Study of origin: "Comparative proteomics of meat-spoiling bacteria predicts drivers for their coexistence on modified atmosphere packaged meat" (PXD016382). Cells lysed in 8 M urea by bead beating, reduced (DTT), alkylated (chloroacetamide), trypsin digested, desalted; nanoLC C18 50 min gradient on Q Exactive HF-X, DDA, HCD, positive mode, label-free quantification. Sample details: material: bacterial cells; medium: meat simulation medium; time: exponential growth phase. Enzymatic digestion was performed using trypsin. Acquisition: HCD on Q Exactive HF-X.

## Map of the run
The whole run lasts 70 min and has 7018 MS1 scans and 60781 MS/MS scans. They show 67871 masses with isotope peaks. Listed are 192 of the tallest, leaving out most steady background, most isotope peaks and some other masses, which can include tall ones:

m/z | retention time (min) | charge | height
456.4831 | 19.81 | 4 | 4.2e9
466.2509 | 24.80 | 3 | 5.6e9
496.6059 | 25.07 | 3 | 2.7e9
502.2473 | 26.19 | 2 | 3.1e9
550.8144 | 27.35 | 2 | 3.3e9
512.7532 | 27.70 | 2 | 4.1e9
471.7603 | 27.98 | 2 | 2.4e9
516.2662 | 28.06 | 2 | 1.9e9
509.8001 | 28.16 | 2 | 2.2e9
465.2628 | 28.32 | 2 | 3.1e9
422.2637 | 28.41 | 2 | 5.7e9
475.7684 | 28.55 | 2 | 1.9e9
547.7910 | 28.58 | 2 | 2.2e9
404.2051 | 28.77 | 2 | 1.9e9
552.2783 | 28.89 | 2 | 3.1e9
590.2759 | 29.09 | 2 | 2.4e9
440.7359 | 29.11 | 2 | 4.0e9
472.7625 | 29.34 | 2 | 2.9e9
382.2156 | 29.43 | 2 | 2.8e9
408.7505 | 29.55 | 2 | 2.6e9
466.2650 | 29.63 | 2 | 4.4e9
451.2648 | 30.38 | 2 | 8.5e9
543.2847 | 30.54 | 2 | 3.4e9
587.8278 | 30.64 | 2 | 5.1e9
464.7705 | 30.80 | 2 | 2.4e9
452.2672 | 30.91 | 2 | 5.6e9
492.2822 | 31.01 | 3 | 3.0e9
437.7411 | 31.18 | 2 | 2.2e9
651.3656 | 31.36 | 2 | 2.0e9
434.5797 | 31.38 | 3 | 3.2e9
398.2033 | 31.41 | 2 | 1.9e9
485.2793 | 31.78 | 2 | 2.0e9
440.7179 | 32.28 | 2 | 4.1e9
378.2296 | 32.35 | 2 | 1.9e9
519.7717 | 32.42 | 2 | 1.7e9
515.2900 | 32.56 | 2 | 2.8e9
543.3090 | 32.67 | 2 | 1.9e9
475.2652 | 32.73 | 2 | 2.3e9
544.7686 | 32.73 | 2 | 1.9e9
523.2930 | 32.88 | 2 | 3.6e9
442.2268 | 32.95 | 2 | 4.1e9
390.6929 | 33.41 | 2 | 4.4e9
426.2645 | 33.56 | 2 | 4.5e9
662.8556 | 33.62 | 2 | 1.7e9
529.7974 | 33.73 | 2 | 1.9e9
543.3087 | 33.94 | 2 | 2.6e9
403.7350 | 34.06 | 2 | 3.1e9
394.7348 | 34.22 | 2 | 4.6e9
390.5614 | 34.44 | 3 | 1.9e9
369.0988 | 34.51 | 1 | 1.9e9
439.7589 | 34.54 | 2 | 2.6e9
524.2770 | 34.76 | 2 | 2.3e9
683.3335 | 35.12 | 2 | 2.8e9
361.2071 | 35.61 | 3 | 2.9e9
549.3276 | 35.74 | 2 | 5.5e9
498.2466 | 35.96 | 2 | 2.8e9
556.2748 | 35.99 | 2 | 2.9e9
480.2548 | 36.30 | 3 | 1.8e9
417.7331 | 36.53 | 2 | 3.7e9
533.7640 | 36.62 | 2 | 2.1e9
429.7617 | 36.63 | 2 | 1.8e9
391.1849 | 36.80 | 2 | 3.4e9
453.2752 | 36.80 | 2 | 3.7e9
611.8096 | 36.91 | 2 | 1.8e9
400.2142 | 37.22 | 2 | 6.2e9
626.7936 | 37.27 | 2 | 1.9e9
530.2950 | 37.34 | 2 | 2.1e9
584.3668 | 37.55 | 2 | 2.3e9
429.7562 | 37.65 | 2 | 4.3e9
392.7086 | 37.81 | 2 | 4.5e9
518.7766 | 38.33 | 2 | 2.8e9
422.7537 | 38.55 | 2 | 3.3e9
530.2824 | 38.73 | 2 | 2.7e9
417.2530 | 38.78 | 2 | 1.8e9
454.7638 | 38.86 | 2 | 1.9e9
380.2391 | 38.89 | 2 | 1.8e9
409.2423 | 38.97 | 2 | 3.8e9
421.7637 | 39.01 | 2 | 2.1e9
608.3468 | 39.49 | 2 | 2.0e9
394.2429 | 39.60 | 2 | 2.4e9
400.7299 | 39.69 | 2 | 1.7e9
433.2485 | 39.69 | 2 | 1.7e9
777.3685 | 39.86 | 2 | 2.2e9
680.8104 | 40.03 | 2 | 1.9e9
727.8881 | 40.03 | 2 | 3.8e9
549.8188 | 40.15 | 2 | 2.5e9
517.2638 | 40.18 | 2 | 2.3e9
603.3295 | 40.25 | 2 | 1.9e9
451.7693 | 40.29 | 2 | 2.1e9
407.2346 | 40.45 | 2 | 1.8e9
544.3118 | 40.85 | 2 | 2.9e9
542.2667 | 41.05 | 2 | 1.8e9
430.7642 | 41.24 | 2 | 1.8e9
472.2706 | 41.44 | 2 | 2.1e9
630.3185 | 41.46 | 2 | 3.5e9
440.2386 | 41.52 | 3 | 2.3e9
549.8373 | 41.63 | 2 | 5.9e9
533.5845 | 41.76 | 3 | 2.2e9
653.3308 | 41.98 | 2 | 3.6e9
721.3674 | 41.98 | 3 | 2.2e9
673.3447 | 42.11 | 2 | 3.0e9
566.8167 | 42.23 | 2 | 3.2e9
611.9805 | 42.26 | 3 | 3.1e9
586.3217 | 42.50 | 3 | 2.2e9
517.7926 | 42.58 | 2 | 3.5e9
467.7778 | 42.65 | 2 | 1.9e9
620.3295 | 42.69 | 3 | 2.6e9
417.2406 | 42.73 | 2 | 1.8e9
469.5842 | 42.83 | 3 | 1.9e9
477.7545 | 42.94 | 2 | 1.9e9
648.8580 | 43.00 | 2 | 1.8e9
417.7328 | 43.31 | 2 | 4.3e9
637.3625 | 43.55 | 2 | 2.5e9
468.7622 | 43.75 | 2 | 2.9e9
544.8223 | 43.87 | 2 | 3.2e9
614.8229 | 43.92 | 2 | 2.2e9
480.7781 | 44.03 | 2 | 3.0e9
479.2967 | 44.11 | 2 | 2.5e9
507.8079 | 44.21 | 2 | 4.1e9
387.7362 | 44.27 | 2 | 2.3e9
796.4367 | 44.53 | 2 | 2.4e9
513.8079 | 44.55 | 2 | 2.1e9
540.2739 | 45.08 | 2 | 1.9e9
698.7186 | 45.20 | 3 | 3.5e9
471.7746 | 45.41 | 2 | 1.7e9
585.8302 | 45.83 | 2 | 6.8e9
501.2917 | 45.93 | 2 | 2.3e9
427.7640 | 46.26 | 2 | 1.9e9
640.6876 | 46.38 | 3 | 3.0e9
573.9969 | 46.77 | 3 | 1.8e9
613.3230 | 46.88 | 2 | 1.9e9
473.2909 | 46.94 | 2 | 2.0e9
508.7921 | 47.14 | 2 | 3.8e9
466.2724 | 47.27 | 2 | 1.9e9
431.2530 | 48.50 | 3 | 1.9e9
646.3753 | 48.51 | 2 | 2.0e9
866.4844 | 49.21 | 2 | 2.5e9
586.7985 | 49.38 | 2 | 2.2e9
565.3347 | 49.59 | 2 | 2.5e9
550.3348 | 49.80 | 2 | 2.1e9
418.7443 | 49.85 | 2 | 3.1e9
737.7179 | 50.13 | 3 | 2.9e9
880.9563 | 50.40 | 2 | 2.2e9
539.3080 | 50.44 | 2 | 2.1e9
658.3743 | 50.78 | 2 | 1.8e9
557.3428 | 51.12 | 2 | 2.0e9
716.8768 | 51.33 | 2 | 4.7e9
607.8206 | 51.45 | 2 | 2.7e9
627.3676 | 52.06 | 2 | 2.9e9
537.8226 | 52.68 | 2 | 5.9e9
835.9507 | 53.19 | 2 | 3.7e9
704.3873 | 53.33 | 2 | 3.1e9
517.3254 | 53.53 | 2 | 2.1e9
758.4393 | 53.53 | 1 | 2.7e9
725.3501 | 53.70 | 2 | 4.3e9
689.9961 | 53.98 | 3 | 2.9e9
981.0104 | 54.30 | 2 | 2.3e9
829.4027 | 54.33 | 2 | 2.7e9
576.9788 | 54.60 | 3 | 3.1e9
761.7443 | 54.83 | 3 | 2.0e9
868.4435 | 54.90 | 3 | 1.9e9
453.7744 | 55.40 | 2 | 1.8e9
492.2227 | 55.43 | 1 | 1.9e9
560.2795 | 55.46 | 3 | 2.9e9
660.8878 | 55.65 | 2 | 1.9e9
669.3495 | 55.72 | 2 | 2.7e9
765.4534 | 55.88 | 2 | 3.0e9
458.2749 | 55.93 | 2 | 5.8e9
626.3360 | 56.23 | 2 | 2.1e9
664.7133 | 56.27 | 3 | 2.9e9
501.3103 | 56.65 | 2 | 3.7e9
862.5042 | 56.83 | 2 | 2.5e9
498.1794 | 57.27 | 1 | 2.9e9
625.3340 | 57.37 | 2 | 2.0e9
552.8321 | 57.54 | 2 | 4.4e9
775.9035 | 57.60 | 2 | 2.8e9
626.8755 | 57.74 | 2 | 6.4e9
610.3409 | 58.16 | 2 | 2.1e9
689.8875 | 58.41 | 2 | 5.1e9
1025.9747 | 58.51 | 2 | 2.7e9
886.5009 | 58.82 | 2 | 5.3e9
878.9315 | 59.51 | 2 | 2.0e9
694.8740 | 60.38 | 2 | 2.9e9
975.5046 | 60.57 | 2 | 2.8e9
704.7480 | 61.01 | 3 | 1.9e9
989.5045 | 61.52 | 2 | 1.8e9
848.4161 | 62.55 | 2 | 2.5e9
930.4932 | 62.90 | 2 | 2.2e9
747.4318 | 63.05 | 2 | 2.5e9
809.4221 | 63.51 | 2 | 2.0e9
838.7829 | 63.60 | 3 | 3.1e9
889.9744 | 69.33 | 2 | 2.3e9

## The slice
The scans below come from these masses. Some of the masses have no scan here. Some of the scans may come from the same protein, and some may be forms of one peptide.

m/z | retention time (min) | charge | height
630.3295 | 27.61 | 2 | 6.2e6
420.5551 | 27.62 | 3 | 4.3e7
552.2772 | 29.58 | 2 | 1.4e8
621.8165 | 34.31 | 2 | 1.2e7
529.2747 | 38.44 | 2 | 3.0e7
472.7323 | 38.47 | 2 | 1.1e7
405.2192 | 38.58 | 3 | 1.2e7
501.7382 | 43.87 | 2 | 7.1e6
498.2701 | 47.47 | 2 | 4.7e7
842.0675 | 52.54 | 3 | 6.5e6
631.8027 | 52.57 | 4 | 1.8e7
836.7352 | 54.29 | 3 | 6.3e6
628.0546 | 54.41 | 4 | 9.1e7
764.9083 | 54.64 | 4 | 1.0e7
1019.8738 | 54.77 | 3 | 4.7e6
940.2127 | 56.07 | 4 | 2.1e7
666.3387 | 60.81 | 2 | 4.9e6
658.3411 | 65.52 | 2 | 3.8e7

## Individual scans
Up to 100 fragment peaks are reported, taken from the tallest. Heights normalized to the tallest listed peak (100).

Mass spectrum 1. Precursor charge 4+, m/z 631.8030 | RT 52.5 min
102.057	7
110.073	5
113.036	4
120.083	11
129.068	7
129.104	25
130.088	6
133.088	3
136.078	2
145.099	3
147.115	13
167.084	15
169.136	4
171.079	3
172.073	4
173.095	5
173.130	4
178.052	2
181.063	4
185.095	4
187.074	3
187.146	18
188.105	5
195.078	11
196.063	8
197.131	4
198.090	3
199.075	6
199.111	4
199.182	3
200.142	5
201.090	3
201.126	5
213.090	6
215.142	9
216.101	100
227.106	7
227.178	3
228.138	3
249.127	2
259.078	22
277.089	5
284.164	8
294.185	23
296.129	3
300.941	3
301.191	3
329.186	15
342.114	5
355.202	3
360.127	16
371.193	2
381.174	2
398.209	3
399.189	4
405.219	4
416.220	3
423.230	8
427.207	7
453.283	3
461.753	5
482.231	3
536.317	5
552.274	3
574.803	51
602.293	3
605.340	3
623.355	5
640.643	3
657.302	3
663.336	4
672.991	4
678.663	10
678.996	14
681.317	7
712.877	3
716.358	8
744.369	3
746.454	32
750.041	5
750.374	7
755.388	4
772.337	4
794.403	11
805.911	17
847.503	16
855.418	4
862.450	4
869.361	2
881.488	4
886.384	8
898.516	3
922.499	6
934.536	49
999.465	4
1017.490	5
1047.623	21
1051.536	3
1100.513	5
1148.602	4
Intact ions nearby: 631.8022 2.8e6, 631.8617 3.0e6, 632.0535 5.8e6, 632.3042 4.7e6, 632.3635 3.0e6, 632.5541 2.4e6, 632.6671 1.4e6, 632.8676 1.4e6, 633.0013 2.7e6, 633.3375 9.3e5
ID: EM[Oxidation]TLNDGHTFVDPEKIEEEFK (confidence 99%)
Protein: Threonine--tRNA ligase (thrS, A0AB35FYD6)
Labelled peaks:
  147.115 y1
  294.185 y2
  423.230 y3
  552.274 y4
  681.317 y5
  794.403 y6
  922.499 y7
  461.753 y7²⁺
  1051.536 y8
  1148.602 y9
  574.803 y9²⁺
  755.388 y12²⁺
  805.911 y13²⁺
  640.643 y16³⁺
  1017.490 y17²⁺
  678.663 y17³⁺
  716.358 y18³⁺
  750.041 y19³⁺
  277.089 b2
  129.104 y1-H2O
  130.088 y1-NH3
  405.219 y3-H2O
  213.090 b2-CH4SO
  259.078 b2-H2O
  360.127 b3-H2O
  102.057 a1
  355.202 int PEK
  110.073 imm H
  120.083 imm F
  678.996 y17³⁺ isotope
  750.374 y19³⁺ isotope
Likely also present: TNISTPIIEFK/2 at m/z 631.86, with b2 216.101, b3 329.186, b4 416.220, y4 536.317, y6 746.454, y7 847.503, y8 934.536, y9 1047.623

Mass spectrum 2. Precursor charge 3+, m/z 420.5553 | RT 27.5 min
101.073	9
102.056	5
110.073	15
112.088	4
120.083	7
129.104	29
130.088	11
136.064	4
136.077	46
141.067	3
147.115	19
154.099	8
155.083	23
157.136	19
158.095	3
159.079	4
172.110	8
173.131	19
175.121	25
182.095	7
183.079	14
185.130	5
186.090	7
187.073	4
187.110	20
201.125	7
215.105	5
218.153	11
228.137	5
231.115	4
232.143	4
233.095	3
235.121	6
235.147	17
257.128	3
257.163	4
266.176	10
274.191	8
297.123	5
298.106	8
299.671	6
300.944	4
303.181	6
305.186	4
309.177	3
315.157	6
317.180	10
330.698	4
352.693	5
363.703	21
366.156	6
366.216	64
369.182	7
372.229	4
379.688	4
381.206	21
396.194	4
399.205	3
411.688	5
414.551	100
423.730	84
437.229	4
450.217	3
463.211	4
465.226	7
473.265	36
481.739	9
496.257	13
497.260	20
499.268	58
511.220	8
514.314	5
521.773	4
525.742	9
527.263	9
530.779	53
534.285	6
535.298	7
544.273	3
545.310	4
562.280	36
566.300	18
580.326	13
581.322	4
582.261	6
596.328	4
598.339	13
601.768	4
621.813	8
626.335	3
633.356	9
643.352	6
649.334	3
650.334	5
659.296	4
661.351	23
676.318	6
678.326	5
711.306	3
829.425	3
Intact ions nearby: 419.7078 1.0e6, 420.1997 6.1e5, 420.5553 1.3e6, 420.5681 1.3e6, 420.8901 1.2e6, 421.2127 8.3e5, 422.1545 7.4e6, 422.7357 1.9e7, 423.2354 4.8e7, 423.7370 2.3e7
ID: QADVDAEVTRR (confidence 99%)
Protein: Threonine--tRNA ligase (thrS, A0AB35FYD6)
Labelled peaks:
  175.121 y1
  266.176 y4²⁺
  330.698 y5²⁺
  366.216 y6²⁺
  423.730 y7²⁺
  473.265 y8²⁺
  530.779 y9²⁺
  566.300 y10²⁺
  158.095 y1-NH3
  514.314 y4-NH3
  829.425 y7-NH3
  521.773 y9-H2O²⁺
  182.095 b2-H2O
  183.079 b2-NH3
  297.123 b3-H2O
  298.106 b3-NH3
  396.194 b4-H2O
  511.220 b5-H2O
  582.261 b6-H2O
  711.306 b7-H2O
  101.073 a1
  172.110 a2
  414.551 p-H2O³⁺
  159.079 int AD-CO
  173.131 int VT-CO
  187.073 int AD
  187.110 int DV-CO
  201.125 int VT
  215.105 int DV
  102.056 imm E
  112.088 imm R-NH3

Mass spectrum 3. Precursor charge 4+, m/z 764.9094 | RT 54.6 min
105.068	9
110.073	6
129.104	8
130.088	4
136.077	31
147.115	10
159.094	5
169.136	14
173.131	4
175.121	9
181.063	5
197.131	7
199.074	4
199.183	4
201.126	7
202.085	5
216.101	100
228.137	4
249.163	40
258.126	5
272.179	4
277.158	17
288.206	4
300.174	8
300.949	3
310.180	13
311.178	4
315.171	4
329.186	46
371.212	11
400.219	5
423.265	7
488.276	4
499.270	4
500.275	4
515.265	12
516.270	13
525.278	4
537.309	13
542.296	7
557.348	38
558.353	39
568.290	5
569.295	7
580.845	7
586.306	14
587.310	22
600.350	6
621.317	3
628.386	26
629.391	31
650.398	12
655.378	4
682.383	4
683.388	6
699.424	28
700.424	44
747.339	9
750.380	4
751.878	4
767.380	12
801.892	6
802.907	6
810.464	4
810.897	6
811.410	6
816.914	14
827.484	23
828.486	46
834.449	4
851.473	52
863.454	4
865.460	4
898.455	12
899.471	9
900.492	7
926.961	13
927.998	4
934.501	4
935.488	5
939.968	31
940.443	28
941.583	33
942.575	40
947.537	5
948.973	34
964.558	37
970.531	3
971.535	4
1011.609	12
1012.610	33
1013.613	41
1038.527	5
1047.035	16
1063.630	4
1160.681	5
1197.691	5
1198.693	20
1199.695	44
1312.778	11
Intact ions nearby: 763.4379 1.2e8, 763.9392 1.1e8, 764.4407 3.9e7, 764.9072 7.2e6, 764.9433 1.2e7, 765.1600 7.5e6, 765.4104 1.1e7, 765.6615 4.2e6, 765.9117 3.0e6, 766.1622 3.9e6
ID: YITDKELANGYQHVYTPVLSNLNLYK (confidence 99%)
Protein: Threonine--tRNA ligase (thrS, A0AB35FYD6)
Labelled peaks:
  147.115 y1
  310.180 y2
  423.265 y3
  537.309 y4
  650.398 y5
  851.473 y7
  964.558 y8
  1063.630 y9
  1160.681 y10
  580.845 y10²⁺
  277.158 b2
  750.380 b6
  863.454 b7
  934.501 b8
  767.380 b13²⁺
  816.914 b14²⁺
  898.455 b15²⁺
  948.973 b16²⁺
  1047.035 b18²⁺
  129.104 y1-H2O
  130.088 y1-NH3
  834.449 y7-NH3
  947.537 y8-NH3
  939.968 b16-H2O²⁺
  1038.527 b18-NH3²⁺
  249.163 a2
  315.171 int LSN
  110.073 imm H
  136.077 imm Y
Likely also present: SQIWALQAAPTALR/2 at m/z 763.44, with y1 175.121, b2 216.101, y2 288.206, b3 329.186, b4 515.265, y5 557.348, b5 586.306, y6 628.386, y7 699.424, y8 827.484, y10 1011.609, y11 1197.691

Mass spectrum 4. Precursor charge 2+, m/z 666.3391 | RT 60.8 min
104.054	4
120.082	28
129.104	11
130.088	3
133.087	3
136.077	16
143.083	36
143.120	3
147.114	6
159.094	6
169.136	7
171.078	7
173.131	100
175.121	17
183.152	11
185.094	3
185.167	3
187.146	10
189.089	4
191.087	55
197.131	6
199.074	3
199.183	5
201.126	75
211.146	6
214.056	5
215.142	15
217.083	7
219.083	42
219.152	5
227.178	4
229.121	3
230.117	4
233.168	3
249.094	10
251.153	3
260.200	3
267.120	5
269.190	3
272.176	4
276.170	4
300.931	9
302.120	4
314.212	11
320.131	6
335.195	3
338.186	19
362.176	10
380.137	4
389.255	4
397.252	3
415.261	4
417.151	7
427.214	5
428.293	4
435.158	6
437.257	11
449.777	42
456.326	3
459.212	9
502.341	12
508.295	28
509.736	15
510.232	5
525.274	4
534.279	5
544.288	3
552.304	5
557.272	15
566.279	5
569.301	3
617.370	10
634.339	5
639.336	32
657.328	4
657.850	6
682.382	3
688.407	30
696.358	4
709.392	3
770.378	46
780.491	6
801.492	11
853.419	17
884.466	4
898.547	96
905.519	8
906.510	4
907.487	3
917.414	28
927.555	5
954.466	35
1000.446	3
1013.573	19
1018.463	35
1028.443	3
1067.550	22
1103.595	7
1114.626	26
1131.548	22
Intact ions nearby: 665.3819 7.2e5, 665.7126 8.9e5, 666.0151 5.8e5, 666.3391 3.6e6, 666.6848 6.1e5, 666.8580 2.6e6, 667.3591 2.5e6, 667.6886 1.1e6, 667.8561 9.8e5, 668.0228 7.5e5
ID: SILTM[Oxidation]MMAVYR (confidence 99%)
Protein: Threonine--tRNA ligase (thrS, A0AB35FYD6)
Labelled peaks:
  175.121 y1
  338.186 y2
  437.257 y3
  508.295 y4
  639.336 y5
  770.378 y6
  917.414 y7
  459.212 y7²⁺
  1018.463 y8
  509.736 y8²⁺
  1131.548 y9
  566.279 y9²⁺
  201.126 b2
  314.212 b3
  415.261 b4
  853.419 y7-CH4SO
  427.214 y7-CH4SO²⁺
  954.466 y8-CH4SO
  1000.446 y8-H2O
  1067.550 y9-CH4SO
  534.279 y9-CH4SO²⁺
  557.272 y9-H2O²⁺
  397.252 b4-H2O
  544.288 b5-H2O
  173.131 a2
  634.339 p-CH4SO²⁺
  657.328 p-H2O²⁺
  362.176 int LTM[Oxidation]
  380.137 int TM[Oxidation]M
  104.054 imm M
  136.077 imm Y
Likely also present: SMTDPIADLLTR/2 at m/z 666.85, with b2 219.083, y2 276.170, b3 320.131, y3 389.255, b4 435.158, y4 502.341, y5 617.370, y6 688.407, y7 801.492, y8 898.547, y9 1013.573, y10 1114.626

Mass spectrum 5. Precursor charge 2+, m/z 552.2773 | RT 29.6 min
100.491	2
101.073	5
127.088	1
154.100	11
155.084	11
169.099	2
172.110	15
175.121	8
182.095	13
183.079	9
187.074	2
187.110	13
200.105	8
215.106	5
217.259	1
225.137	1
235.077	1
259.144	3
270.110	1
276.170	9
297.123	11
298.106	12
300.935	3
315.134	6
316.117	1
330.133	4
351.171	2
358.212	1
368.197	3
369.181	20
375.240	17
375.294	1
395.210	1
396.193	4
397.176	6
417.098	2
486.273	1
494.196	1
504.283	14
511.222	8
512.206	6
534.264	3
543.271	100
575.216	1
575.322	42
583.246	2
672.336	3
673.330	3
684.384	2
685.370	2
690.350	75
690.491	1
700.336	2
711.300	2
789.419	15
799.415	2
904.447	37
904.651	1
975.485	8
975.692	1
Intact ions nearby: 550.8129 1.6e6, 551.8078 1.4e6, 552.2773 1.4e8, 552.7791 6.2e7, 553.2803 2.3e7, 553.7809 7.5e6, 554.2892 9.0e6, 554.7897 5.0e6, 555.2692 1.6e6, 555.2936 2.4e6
ID: QADVDAEVTR (confidence 99%)
Protein: Threonine--tRNA ligase (thrS, A0AB35FYD6)
Labelled peaks:
  175.121 y1
  276.170 y2
  375.240 y3
  504.283 y4
  575.322 y5
  690.350 y6
  789.419 y7
  395.210 y7²⁺
  904.447 y8
  975.485 y9
  200.105 b2
  315.134 b3
  259.144 y2-NH3
  358.212 y3-NH3
  486.273 y4-H2O
  672.336 y6-H2O
  182.095 b2-H2O
  183.079 b2-NH3
  297.123 b3-H2O
  298.106 b3-NH3
  396.193 b4-H2O
  397.176 b4-NH3
  511.222 b5-H2O
  512.206 b5-NH3
  583.246 b6-NH3
  711.300 b7-H2O
  101.073 a1
  172.110 a2
  543.271 p-H2O²⁺
  187.074 int AD
  187.110 int DV-CO
  215.106 int DV
  316.117 int DAE
  330.133 int DVD

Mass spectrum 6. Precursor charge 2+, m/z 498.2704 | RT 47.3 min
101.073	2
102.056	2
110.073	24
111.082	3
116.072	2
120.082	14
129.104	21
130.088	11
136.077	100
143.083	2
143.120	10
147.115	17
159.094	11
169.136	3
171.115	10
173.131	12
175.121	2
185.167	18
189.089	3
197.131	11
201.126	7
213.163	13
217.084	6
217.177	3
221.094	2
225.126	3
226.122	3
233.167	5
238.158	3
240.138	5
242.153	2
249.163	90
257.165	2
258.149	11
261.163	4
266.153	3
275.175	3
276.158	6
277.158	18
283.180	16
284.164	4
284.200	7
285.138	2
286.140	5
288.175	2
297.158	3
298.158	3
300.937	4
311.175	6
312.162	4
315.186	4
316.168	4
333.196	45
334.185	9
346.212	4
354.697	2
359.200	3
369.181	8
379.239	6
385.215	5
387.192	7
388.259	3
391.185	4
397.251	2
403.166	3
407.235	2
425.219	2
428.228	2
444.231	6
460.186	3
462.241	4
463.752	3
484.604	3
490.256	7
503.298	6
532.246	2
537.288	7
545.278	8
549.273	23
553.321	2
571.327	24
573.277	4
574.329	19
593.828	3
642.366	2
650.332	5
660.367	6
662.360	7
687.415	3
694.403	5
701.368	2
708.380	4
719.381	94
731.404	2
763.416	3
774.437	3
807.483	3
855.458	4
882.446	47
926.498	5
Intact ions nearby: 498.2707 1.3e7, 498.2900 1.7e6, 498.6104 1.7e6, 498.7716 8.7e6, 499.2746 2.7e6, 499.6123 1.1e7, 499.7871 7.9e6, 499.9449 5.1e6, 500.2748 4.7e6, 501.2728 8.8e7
ID: IYGISEWK (confidence 99%)
Protein: Threonine--tRNA ligase (thrS, A0AB35FYD6)
Labelled peaks:
  147.115 y1
  333.196 y2
  462.241 y3
  549.273 y4
  662.360 y5
  719.381 y6
  882.446 y7
  277.158 b2
  129.104 y1-H2O
  130.088 y1-NH3
  315.186 y2-H2O
  444.231 y3-H2O
  532.246 y4-NH3
  701.368 y6-H2O
  316.168 b3-H2O
  249.163 a2
  143.120 int GI-CO
  171.115 int GI
  173.131 int IS-CO
  189.089 int SE-CO
  201.126 int IS
  217.084 int SE
  221.094 int YG
  240.138 int GIS-H2O
  258.149 int GIS
  387.192 int GISE
  403.166 int SEW
  102.056 imm E
  136.077 imm Y
  159.094 imm W

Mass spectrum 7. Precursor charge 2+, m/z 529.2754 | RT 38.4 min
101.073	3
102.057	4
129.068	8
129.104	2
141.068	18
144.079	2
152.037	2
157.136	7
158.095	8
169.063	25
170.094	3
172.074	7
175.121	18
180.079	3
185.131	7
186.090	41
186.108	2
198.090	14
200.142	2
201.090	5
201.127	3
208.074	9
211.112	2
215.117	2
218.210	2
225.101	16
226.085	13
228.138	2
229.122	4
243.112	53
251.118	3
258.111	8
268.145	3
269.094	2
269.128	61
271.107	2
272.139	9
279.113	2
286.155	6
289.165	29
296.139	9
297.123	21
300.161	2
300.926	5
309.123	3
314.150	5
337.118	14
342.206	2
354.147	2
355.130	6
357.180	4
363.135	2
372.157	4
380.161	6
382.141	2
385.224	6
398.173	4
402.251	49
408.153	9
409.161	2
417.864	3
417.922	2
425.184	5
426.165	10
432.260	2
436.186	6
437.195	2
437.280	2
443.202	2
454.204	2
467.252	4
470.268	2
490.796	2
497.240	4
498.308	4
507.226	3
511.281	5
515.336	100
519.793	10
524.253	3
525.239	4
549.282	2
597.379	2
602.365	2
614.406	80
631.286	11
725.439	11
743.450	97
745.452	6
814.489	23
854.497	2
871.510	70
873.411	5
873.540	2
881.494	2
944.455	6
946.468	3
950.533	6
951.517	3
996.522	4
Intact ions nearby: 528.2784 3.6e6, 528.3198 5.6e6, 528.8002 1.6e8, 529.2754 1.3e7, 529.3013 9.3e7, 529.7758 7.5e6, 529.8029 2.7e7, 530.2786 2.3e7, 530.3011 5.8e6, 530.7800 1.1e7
ID: IAELGMMHR (confidence 90%)
Protein: Threonine--tRNA ligase (thrS, A0AB35FYD6)
Labelled peaks:
  175.121 y1
  631.286 y5
  873.411 y7
  944.455 y8
  185.131 b2
  158.095 y1-NH3
  157.136 a2
  102.057 imm E
Likely also present: ANGAEVLINR/2 at m/z 528.80, with b2 186.090, b3 243.112, y2 289.165, b4 314.150, y3 402.251, y4 515.336, y5 614.406, y6 743.450, y7 814.489, y8 871.510

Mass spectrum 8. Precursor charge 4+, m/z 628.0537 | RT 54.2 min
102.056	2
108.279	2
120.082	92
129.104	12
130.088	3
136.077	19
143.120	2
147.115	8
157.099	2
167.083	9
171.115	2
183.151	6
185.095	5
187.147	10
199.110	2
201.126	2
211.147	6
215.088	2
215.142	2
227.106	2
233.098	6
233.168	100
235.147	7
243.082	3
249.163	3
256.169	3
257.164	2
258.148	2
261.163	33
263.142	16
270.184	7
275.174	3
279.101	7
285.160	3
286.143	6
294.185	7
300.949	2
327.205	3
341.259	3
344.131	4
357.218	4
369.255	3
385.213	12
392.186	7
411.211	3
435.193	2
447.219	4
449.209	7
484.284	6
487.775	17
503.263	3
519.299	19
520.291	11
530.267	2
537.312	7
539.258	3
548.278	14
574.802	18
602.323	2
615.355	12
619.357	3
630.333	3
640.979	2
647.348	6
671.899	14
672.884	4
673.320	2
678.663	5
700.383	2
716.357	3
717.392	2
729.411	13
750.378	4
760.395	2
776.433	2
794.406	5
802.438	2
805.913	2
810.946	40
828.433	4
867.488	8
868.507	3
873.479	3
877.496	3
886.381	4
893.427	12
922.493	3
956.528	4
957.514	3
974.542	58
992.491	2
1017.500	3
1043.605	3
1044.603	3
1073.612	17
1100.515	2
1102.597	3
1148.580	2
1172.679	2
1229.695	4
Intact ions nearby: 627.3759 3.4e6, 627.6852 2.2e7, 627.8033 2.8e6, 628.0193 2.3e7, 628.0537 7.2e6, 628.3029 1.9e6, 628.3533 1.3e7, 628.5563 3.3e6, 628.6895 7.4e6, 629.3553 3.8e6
ID: EMTLNDGHTFVDPEKIEEEFK via the M+1 peak (confidence 85%)
Protein: Threonine--tRNA ligase (thrS, A0AB35FYD6)
Labelled peaks:
  147.115 y1
  294.185 y2
  794.406 y6
  922.493 y7
  574.802 y9²⁺
  805.913 y13²⁺
  678.663 y17³⁺
  716.357 y18³⁺
  129.104 y1-H2O
  130.088 y1-NH3
  243.082 b2-H2O
  344.131 b3-H2O
  102.056 a1
  233.098 a2
  120.082 imm F

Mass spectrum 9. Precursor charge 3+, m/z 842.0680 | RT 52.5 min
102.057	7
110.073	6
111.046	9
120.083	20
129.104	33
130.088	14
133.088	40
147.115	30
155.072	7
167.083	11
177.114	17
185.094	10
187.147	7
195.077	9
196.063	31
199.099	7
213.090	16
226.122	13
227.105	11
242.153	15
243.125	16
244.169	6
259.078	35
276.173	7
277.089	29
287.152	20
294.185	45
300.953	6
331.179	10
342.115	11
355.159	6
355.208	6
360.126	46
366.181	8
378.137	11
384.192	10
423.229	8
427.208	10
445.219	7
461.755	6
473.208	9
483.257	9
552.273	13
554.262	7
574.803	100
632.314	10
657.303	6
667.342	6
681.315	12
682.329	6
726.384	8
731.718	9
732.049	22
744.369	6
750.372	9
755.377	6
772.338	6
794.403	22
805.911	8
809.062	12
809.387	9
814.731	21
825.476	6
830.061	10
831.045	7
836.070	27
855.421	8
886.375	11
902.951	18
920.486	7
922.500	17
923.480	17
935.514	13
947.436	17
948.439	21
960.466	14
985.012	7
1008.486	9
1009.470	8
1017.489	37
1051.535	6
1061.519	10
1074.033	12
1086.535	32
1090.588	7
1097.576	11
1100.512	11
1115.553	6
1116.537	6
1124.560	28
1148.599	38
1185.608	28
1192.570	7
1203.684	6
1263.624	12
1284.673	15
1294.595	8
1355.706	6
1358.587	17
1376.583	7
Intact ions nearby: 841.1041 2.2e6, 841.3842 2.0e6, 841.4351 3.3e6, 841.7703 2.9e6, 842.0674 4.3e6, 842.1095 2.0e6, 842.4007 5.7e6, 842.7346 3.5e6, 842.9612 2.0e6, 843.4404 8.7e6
The same neutral mass as scan 1, at another charge and at about the same time. Recurring here: that scan's y6, y7, y7²⁺, y8, y9, y9²⁺, y13²⁺ and y17²⁺.
ID: EM[Oxidation]TLNDGHTFVDPEKIEEEFK (confidence 99%)
Protein: Threonine--tRNA ligase (thrS, A0AB35FYD6)
Labelled peaks:
  147.115 y1
  294.185 y2
  423.229 y3
  552.273 y4
  681.315 y5
  794.403 y6
  922.500 y7
  461.755 y7²⁺
  1051.535 y8
  1148.599 y9
  574.803 y9²⁺
  1263.624 y10
  632.314 y10²⁺
  805.911 y13²⁺
  902.951 y15²⁺
  960.466 y16²⁺
  1017.489 y17²⁺
  1074.033 y18²⁺
  1124.560 y19²⁺
  277.089 b2
  378.137 b3
  129.104 y1-H2O
  130.088 y1-NH3
  276.173 y2-H2O
  1008.486 y17-H2O²⁺
  1115.553 y19-H2O²⁺
  213.090 b2-CH4SO
  259.078 b2-H2O
  360.126 b3-H2O
  473.208 b4-H2O
  1358.587 b12-H2O
  102.057 a1
  836.070 p-H2O³⁺
  227.105 int PE
  110.073 imm H
  120.083 imm F

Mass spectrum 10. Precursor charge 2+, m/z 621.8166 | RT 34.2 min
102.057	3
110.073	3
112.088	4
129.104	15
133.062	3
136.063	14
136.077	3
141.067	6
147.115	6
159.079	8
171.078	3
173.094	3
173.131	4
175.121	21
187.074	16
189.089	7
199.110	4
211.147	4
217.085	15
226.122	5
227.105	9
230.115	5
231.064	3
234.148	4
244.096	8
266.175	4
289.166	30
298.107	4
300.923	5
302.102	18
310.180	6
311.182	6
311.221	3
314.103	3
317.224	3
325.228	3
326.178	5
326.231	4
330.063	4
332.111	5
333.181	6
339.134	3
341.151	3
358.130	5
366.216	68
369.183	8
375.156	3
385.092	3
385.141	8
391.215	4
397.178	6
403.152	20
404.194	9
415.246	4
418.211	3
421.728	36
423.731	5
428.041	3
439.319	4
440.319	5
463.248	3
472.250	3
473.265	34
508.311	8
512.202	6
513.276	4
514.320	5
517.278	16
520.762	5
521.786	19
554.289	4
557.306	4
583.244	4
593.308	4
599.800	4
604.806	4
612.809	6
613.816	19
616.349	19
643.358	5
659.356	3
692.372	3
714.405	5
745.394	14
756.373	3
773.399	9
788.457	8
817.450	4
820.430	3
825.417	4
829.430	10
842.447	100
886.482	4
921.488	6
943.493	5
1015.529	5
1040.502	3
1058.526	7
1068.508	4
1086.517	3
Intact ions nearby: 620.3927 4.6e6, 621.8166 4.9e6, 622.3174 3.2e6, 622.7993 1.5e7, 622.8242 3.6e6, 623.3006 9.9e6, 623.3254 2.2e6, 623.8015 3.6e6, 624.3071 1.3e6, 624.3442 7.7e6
Against scan 2, this peptide measures about 17.03 Da lighter. Recurring here: scan 2's y1, y6²⁺, y7²⁺ and y8²⁺.
ID: [Gln->pyro-Glu]-QADVDAEVTRR (confidence 98%)
Protein: Threonine--tRNA ligase (thrS, A0AB35FYD6)
Labelled peaks:
  175.121 y1
  366.216 y6²⁺
  423.731 y7²⁺
  473.265 y8²⁺
  298.107 b3
  397.178 b4
  512.202 b5
  583.244 b6
  1068.508 b10
  415.246 y3-NH3
  514.320 y4-NH3
  643.358 y5-NH3
  714.405 y6-NH3
  829.430 y7-NH3
  369.183 a4
  612.809 p-H2O²⁺
  102.057 imm E
  112.088 imm R-NH3
Likely also present: ADDTPEVIDNR/2 at m/z 622.80, with b2 187.074, y2 289.166, b3 302.102, b4 403.152, y3 404.194, y4 517.278, y5 616.349, y6 745.394, y7 842.447, y8 943.493, y9 1058.526

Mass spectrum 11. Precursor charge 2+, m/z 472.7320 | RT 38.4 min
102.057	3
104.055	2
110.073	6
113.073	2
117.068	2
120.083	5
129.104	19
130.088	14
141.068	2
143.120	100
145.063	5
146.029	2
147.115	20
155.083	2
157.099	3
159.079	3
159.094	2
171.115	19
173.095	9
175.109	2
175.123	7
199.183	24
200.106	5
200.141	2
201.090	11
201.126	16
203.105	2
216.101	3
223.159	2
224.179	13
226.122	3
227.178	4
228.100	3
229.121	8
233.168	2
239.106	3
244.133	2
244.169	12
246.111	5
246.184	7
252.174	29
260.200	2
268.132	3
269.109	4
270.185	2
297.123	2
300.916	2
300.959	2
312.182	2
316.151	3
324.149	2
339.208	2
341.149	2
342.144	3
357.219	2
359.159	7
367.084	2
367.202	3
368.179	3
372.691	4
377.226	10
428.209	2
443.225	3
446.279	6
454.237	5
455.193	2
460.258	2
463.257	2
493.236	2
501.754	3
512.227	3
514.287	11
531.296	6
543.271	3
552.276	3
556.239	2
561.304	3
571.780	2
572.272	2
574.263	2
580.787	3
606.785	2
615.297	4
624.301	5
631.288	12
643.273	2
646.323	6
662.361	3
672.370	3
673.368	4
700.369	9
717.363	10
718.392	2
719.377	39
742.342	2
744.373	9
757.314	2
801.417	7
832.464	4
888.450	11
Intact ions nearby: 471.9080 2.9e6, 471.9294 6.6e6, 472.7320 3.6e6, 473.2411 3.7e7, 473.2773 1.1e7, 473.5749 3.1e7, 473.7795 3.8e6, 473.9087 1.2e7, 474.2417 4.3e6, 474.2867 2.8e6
ID: AELGMMHR (confidence 75%)
Protein: Threonine--tRNA ligase (thrS, A0AB35FYD6), if the peptide is right
Labelled peaks:
  175.123 y1
  312.182 y2
  443.225 y3
  574.263 y4
  631.288 y5
  316.151 y5²⁺
  744.373 y6
  372.691 y6²⁺
  201.090 b2
  428.209 y7-H2O²⁺
  173.095 a2
  102.057 imm E
  104.055 imm M
  110.073 imm H

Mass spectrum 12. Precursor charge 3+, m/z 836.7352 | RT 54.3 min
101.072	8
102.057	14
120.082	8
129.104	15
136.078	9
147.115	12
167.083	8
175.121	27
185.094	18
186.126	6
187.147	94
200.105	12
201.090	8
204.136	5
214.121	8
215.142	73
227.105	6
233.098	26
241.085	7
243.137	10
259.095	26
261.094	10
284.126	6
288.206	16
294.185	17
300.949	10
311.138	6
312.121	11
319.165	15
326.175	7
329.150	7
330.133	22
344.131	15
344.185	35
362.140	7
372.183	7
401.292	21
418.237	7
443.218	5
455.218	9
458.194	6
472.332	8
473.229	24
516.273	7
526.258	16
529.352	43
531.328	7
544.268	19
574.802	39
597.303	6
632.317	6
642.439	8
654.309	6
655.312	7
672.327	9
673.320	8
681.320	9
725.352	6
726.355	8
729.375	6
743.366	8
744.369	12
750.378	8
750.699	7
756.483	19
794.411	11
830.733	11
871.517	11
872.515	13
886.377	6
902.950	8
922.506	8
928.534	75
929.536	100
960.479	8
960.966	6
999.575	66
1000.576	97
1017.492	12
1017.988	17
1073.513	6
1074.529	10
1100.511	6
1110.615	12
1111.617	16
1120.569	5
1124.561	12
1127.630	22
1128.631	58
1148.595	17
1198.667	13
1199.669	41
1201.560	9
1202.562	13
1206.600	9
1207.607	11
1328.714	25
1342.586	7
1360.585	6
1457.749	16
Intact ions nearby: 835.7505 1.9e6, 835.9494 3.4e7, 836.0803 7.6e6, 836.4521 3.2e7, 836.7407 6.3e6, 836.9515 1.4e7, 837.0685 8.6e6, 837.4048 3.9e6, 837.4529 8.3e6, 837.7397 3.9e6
Compared with scan 9, this peptide measures about 16.00 Da lighter. Recurring here: scan 9's y7, y9, y9²⁺, y10²⁺, y15²⁺, y16²⁺, y17²⁺ and y19²⁺. Moved by the same mass: that scan's b2 to 261.094, b3 to 362.140.
ID: EMTLNDGHTFVDPEKIEEEFK (confidence 90%)
Protein: Threonine--tRNA ligase (thrS, A0AB35FYD6)
Labelled peaks:
  147.115 y1
  294.185 y2
  681.320 y5
  794.411 y6
  922.506 y7
  1148.595 y9
  574.802 y9²⁺
  632.317 y10²⁺
  902.950 y15²⁺
  960.479 y16²⁺
  1017.492 y17²⁺
  1124.561 y19²⁺
  261.094 b2
  362.140 b3
  1360.585 b12
  129.104 y1-H2O
  344.131 b3-H2O
  1342.586 b12-H2O
  102.057 a1
  233.098 a2
  830.733 p-H2O³⁺
  120.082 imm F
  1017.988 y17²⁺ isotope
Likely also present: TLEEAQAGDNIGALLR/2 at m/z 835.95, with y1 175.121, b2 215.142, y2 288.206, b3 344.185, y3 401.292, y4 472.332, b4 473.229, y5 529.352, b5 544.268, y6 642.439, b6 672.327, b7 743.366, y7 756.483, y9 928.534, y10 999.575, y11 1127.630, y12 1198.667

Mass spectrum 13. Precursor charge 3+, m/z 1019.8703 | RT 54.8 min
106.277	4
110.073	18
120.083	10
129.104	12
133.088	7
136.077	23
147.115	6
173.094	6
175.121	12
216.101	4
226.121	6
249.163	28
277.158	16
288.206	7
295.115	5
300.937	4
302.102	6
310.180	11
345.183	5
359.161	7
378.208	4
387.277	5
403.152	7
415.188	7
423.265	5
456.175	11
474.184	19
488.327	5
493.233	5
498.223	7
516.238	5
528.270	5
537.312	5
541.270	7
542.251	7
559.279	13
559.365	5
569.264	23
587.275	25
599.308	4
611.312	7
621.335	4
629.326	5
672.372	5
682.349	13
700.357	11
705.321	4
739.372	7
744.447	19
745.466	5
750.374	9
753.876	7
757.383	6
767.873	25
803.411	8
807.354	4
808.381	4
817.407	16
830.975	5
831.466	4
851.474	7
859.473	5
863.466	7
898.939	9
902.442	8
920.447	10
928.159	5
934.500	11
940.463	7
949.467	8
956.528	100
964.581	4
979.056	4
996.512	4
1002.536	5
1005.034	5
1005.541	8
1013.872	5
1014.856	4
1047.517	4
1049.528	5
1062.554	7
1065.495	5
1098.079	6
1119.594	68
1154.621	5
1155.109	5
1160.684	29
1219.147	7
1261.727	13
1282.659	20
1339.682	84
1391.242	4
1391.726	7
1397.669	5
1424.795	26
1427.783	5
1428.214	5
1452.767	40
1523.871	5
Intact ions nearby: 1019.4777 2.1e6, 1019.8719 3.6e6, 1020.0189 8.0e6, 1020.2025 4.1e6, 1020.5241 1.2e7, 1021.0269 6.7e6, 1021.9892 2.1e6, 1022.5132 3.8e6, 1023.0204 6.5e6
Relative to scan 3, this peptide measures about 0.98 Da heavier. Shared peaks include scan 3's b7, b8, y1, y2, y3, y4, y7 and y10. Shifted by that mass, divided by the ion's charge: that scan's b13²⁺ to 767.873, b14²⁺ to 817.407, b15²⁺ to 898.939, b16²⁺ to 949.467, b18²⁺ to 1047.517.
ID: YITDKELAN[Deamidated]GYQHVYTPVLSNLNLYK (confidence 99%)
Protein: Threonine--tRNA ligase (thrS, A0AB35FYD6)
Labelled peaks:
  147.115 y1
  310.180 y2
  423.265 y3
  537.312 y4
  851.474 y7
  1160.684 y10
  1261.727 y11
  1424.795 y12
  1523.871 y13
  830.975 y14²⁺
  1005.034 y17²⁺
  1062.554 y18²⁺
  1098.079 y19²⁺
  1154.621 y20²⁺
  1219.147 y21²⁺
  1391.242 y24²⁺
  277.158 b2
  378.208 b3
  493.233 b4
  621.335 b5
  750.374 b6
  863.466 b7
  934.500 b8
  1049.528 b9
  1397.669 b12
  767.873 b13²⁺
  817.407 b14²⁺
  898.939 b15²⁺
  949.467 b16²⁺
  1047.517 b18²⁺
  129.104 y1-H2O
  996.512 y17-NH3²⁺
  940.463 b16-H2O²⁺
  249.163 a2
  1013.872 p-H2O³⁺
  345.183 int TDK
  110.073 imm H
  136.077 imm Y
  1005.541 y17²⁺ isotope

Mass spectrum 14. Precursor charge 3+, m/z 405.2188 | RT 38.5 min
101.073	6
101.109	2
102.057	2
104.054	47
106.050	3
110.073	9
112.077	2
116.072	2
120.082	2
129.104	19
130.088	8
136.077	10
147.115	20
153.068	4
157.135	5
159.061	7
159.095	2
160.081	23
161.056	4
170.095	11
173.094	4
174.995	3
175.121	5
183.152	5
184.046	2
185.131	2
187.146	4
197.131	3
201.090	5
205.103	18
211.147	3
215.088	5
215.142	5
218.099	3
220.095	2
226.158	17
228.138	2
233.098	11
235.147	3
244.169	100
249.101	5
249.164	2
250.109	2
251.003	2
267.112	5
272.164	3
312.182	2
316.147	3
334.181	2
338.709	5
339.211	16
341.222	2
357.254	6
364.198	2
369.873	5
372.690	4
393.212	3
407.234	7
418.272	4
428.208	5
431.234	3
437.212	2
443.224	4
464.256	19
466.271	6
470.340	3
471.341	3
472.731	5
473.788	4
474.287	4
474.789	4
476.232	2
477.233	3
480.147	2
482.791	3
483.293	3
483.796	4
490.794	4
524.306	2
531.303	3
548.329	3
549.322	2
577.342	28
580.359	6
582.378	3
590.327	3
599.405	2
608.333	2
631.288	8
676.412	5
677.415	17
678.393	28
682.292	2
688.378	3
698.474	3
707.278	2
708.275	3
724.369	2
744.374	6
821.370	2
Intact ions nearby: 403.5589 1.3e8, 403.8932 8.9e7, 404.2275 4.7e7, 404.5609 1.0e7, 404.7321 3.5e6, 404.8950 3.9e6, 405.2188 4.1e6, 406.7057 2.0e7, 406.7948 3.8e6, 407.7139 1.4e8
ID: RIAELGMMHR (confidence 80%)
Protein: Threonine--tRNA ligase (thrS, A0AB35FYD6), if the peptide is right
Labelled peaks:
  175.121 y1
  312.182 y2
  443.224 y3
  631.288 y5
  316.147 y5²⁺
  744.374 y6
  372.690 y6²⁺
  437.212 y7²⁺
  472.731 y8²⁺
  428.208 y7-H2O²⁺
  102.057 imm E
  104.054 imm M
  110.073 imm H

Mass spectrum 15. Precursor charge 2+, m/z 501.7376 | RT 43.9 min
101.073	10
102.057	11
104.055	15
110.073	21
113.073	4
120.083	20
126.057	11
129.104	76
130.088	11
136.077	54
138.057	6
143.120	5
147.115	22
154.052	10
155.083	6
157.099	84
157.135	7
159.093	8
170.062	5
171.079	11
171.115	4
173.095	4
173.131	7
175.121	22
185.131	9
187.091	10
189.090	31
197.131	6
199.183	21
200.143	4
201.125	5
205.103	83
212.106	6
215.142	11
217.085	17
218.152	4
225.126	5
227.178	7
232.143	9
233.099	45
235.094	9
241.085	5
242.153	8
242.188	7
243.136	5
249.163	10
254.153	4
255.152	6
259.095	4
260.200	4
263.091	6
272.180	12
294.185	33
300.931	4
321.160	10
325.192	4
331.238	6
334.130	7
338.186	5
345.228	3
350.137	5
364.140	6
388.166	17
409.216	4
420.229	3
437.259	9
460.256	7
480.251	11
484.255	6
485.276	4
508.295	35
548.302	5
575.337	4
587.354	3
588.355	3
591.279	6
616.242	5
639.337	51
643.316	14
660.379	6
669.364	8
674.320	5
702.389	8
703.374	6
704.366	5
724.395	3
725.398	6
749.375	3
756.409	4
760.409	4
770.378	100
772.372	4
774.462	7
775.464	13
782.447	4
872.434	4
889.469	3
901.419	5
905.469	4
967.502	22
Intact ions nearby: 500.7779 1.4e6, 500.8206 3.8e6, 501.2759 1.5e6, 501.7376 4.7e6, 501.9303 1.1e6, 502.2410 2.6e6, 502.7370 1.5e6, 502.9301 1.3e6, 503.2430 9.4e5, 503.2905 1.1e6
Relative to scan 4, this peptide measures about 329.20 Da lighter. The peaks in common include scan 4's y1, y2, y3, y4, y5 and y6.
ID: TMMMAVYR (confidence 99%)
Protein: Threonine--tRNA ligase (thrS, A0AB35FYD6)
Labelled peaks:
  175.121 y1
  338.186 y2
  437.259 y3
  508.295 y4
  639.337 y5
  770.378 y6
  901.419 y7
  233.099 b2
  364.140 b3
  321.160 y2-NH3
  420.229 y3-NH3
  205.103 a2
  334.130 int MMA
  104.055 imm M
  136.077 imm Y

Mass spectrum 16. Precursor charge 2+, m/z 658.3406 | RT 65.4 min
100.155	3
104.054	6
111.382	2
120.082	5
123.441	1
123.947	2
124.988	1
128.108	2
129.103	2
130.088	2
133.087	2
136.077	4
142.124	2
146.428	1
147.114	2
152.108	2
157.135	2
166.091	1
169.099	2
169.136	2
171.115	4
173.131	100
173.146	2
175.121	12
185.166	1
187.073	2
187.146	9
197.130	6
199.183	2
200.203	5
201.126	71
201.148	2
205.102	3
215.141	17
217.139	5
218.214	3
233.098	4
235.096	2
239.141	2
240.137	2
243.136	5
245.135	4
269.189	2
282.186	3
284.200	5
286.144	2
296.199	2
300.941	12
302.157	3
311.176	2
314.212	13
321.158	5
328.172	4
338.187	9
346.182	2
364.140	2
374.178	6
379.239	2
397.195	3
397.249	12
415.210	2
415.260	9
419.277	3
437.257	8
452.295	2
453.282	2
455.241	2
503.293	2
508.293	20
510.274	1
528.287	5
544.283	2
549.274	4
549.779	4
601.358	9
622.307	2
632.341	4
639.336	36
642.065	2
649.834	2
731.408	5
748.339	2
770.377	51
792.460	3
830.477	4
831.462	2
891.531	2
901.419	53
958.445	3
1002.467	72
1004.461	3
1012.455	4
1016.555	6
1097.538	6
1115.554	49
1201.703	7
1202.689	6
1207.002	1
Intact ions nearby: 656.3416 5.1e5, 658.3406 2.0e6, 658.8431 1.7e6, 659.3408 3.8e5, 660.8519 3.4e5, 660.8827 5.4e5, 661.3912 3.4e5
Relative to scan 4, the neutral mass is about 16.00 Da lighter. Recurring here: that scan's b3, b4, y1, y2, y3, y4, y5 and y6. Shifted by that mass: that scan's y7 to 901.419, y8 to 1002.467, y9 to 1115.554.
ID: SILTMMMAVYR (confidence 99%)
Protein: Threonine--tRNA ligase (thrS, A0AB35FYD6)
Labelled peaks:
  175.121 y1
  338.187 y2
  437.257 y3
  508.293 y4
  639.336 y5
  770.377 y6
  901.419 y7
  1002.467 y8
  1115.554 y9
  201.126 b2
  314.212 b3
  415.260 b4
  321.158 y2-NH3
  622.307 y5-NH3
  1097.538 y9-H2O
  549.274 y9-H2O²⁺
  296.199 b3-H2O
  397.249 b4-H2O
  528.287 b5-H2O
  173.131 a2
  171.115 int AV
  187.146 int LT-CO
  197.130 int LT-H2O
  205.102 int TM-CO
  215.141 int LT
  233.098 int TM
  302.157 int MAV
  328.172 int LTM-H2O
  346.182 int LTM
  364.140 int TMM
  104.054 imm M
  136.077 imm Y
  549.779 y9-H2O²⁺ isotope

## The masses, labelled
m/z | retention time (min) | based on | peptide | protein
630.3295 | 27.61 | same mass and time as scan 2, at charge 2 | QADVDAEVTRR | thrS
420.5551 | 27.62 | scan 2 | QADVDAEVTRR | thrS
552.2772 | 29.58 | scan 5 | QADVDAEVTR | thrS
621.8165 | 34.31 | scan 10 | [Gln->pyro-Glu]-QADVDAEVTRR | thrS
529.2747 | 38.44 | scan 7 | IAELGMMHR | thrS
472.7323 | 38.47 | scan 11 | AELGMMHR (uncertain) | thrS, if the peptide is right
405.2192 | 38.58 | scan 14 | RIAELGMMHR (uncertain) | thrS, if the peptide is right
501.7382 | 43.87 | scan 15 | TMMMAVYR | thrS
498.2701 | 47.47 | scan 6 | IYGISEWK | thrS
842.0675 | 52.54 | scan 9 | EM[Oxidation]TLNDGHTFVDPEKIEEEFK | thrS
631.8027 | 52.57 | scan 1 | EM[Oxidation]TLNDGHTFVDPEKIEEEFK | thrS
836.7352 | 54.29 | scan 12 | EMTLNDGHTFVDPEKIEEEFK | thrS
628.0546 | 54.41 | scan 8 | EMTLNDGHTFVDPEKIEEEFK via the M+1 peak | thrS
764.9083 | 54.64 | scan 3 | YITDKELANGYQHVYTPVLSNLNLYK | thrS
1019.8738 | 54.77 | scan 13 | YITDKELAN[Deamidated]GYQHVYTPVLSNLNLYK | thrS
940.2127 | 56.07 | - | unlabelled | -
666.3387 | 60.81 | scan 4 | SILTM[Oxidation]MMAVYR | thrS
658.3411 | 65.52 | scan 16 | SILTMMMAVYR | thrS

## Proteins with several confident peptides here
- Scans 1, 2, 3, 4, 5, 6, 7, 8, 9, 10, 12, 13, 15 and 16: 8 peptides of Threonine--tRNA ligase (thrS, A0AB35FYD6). These scans cover residues 221-239, 284-309, 361-369 and 384-415 of its 655 residues. Scans 11 and 14 may belong here too.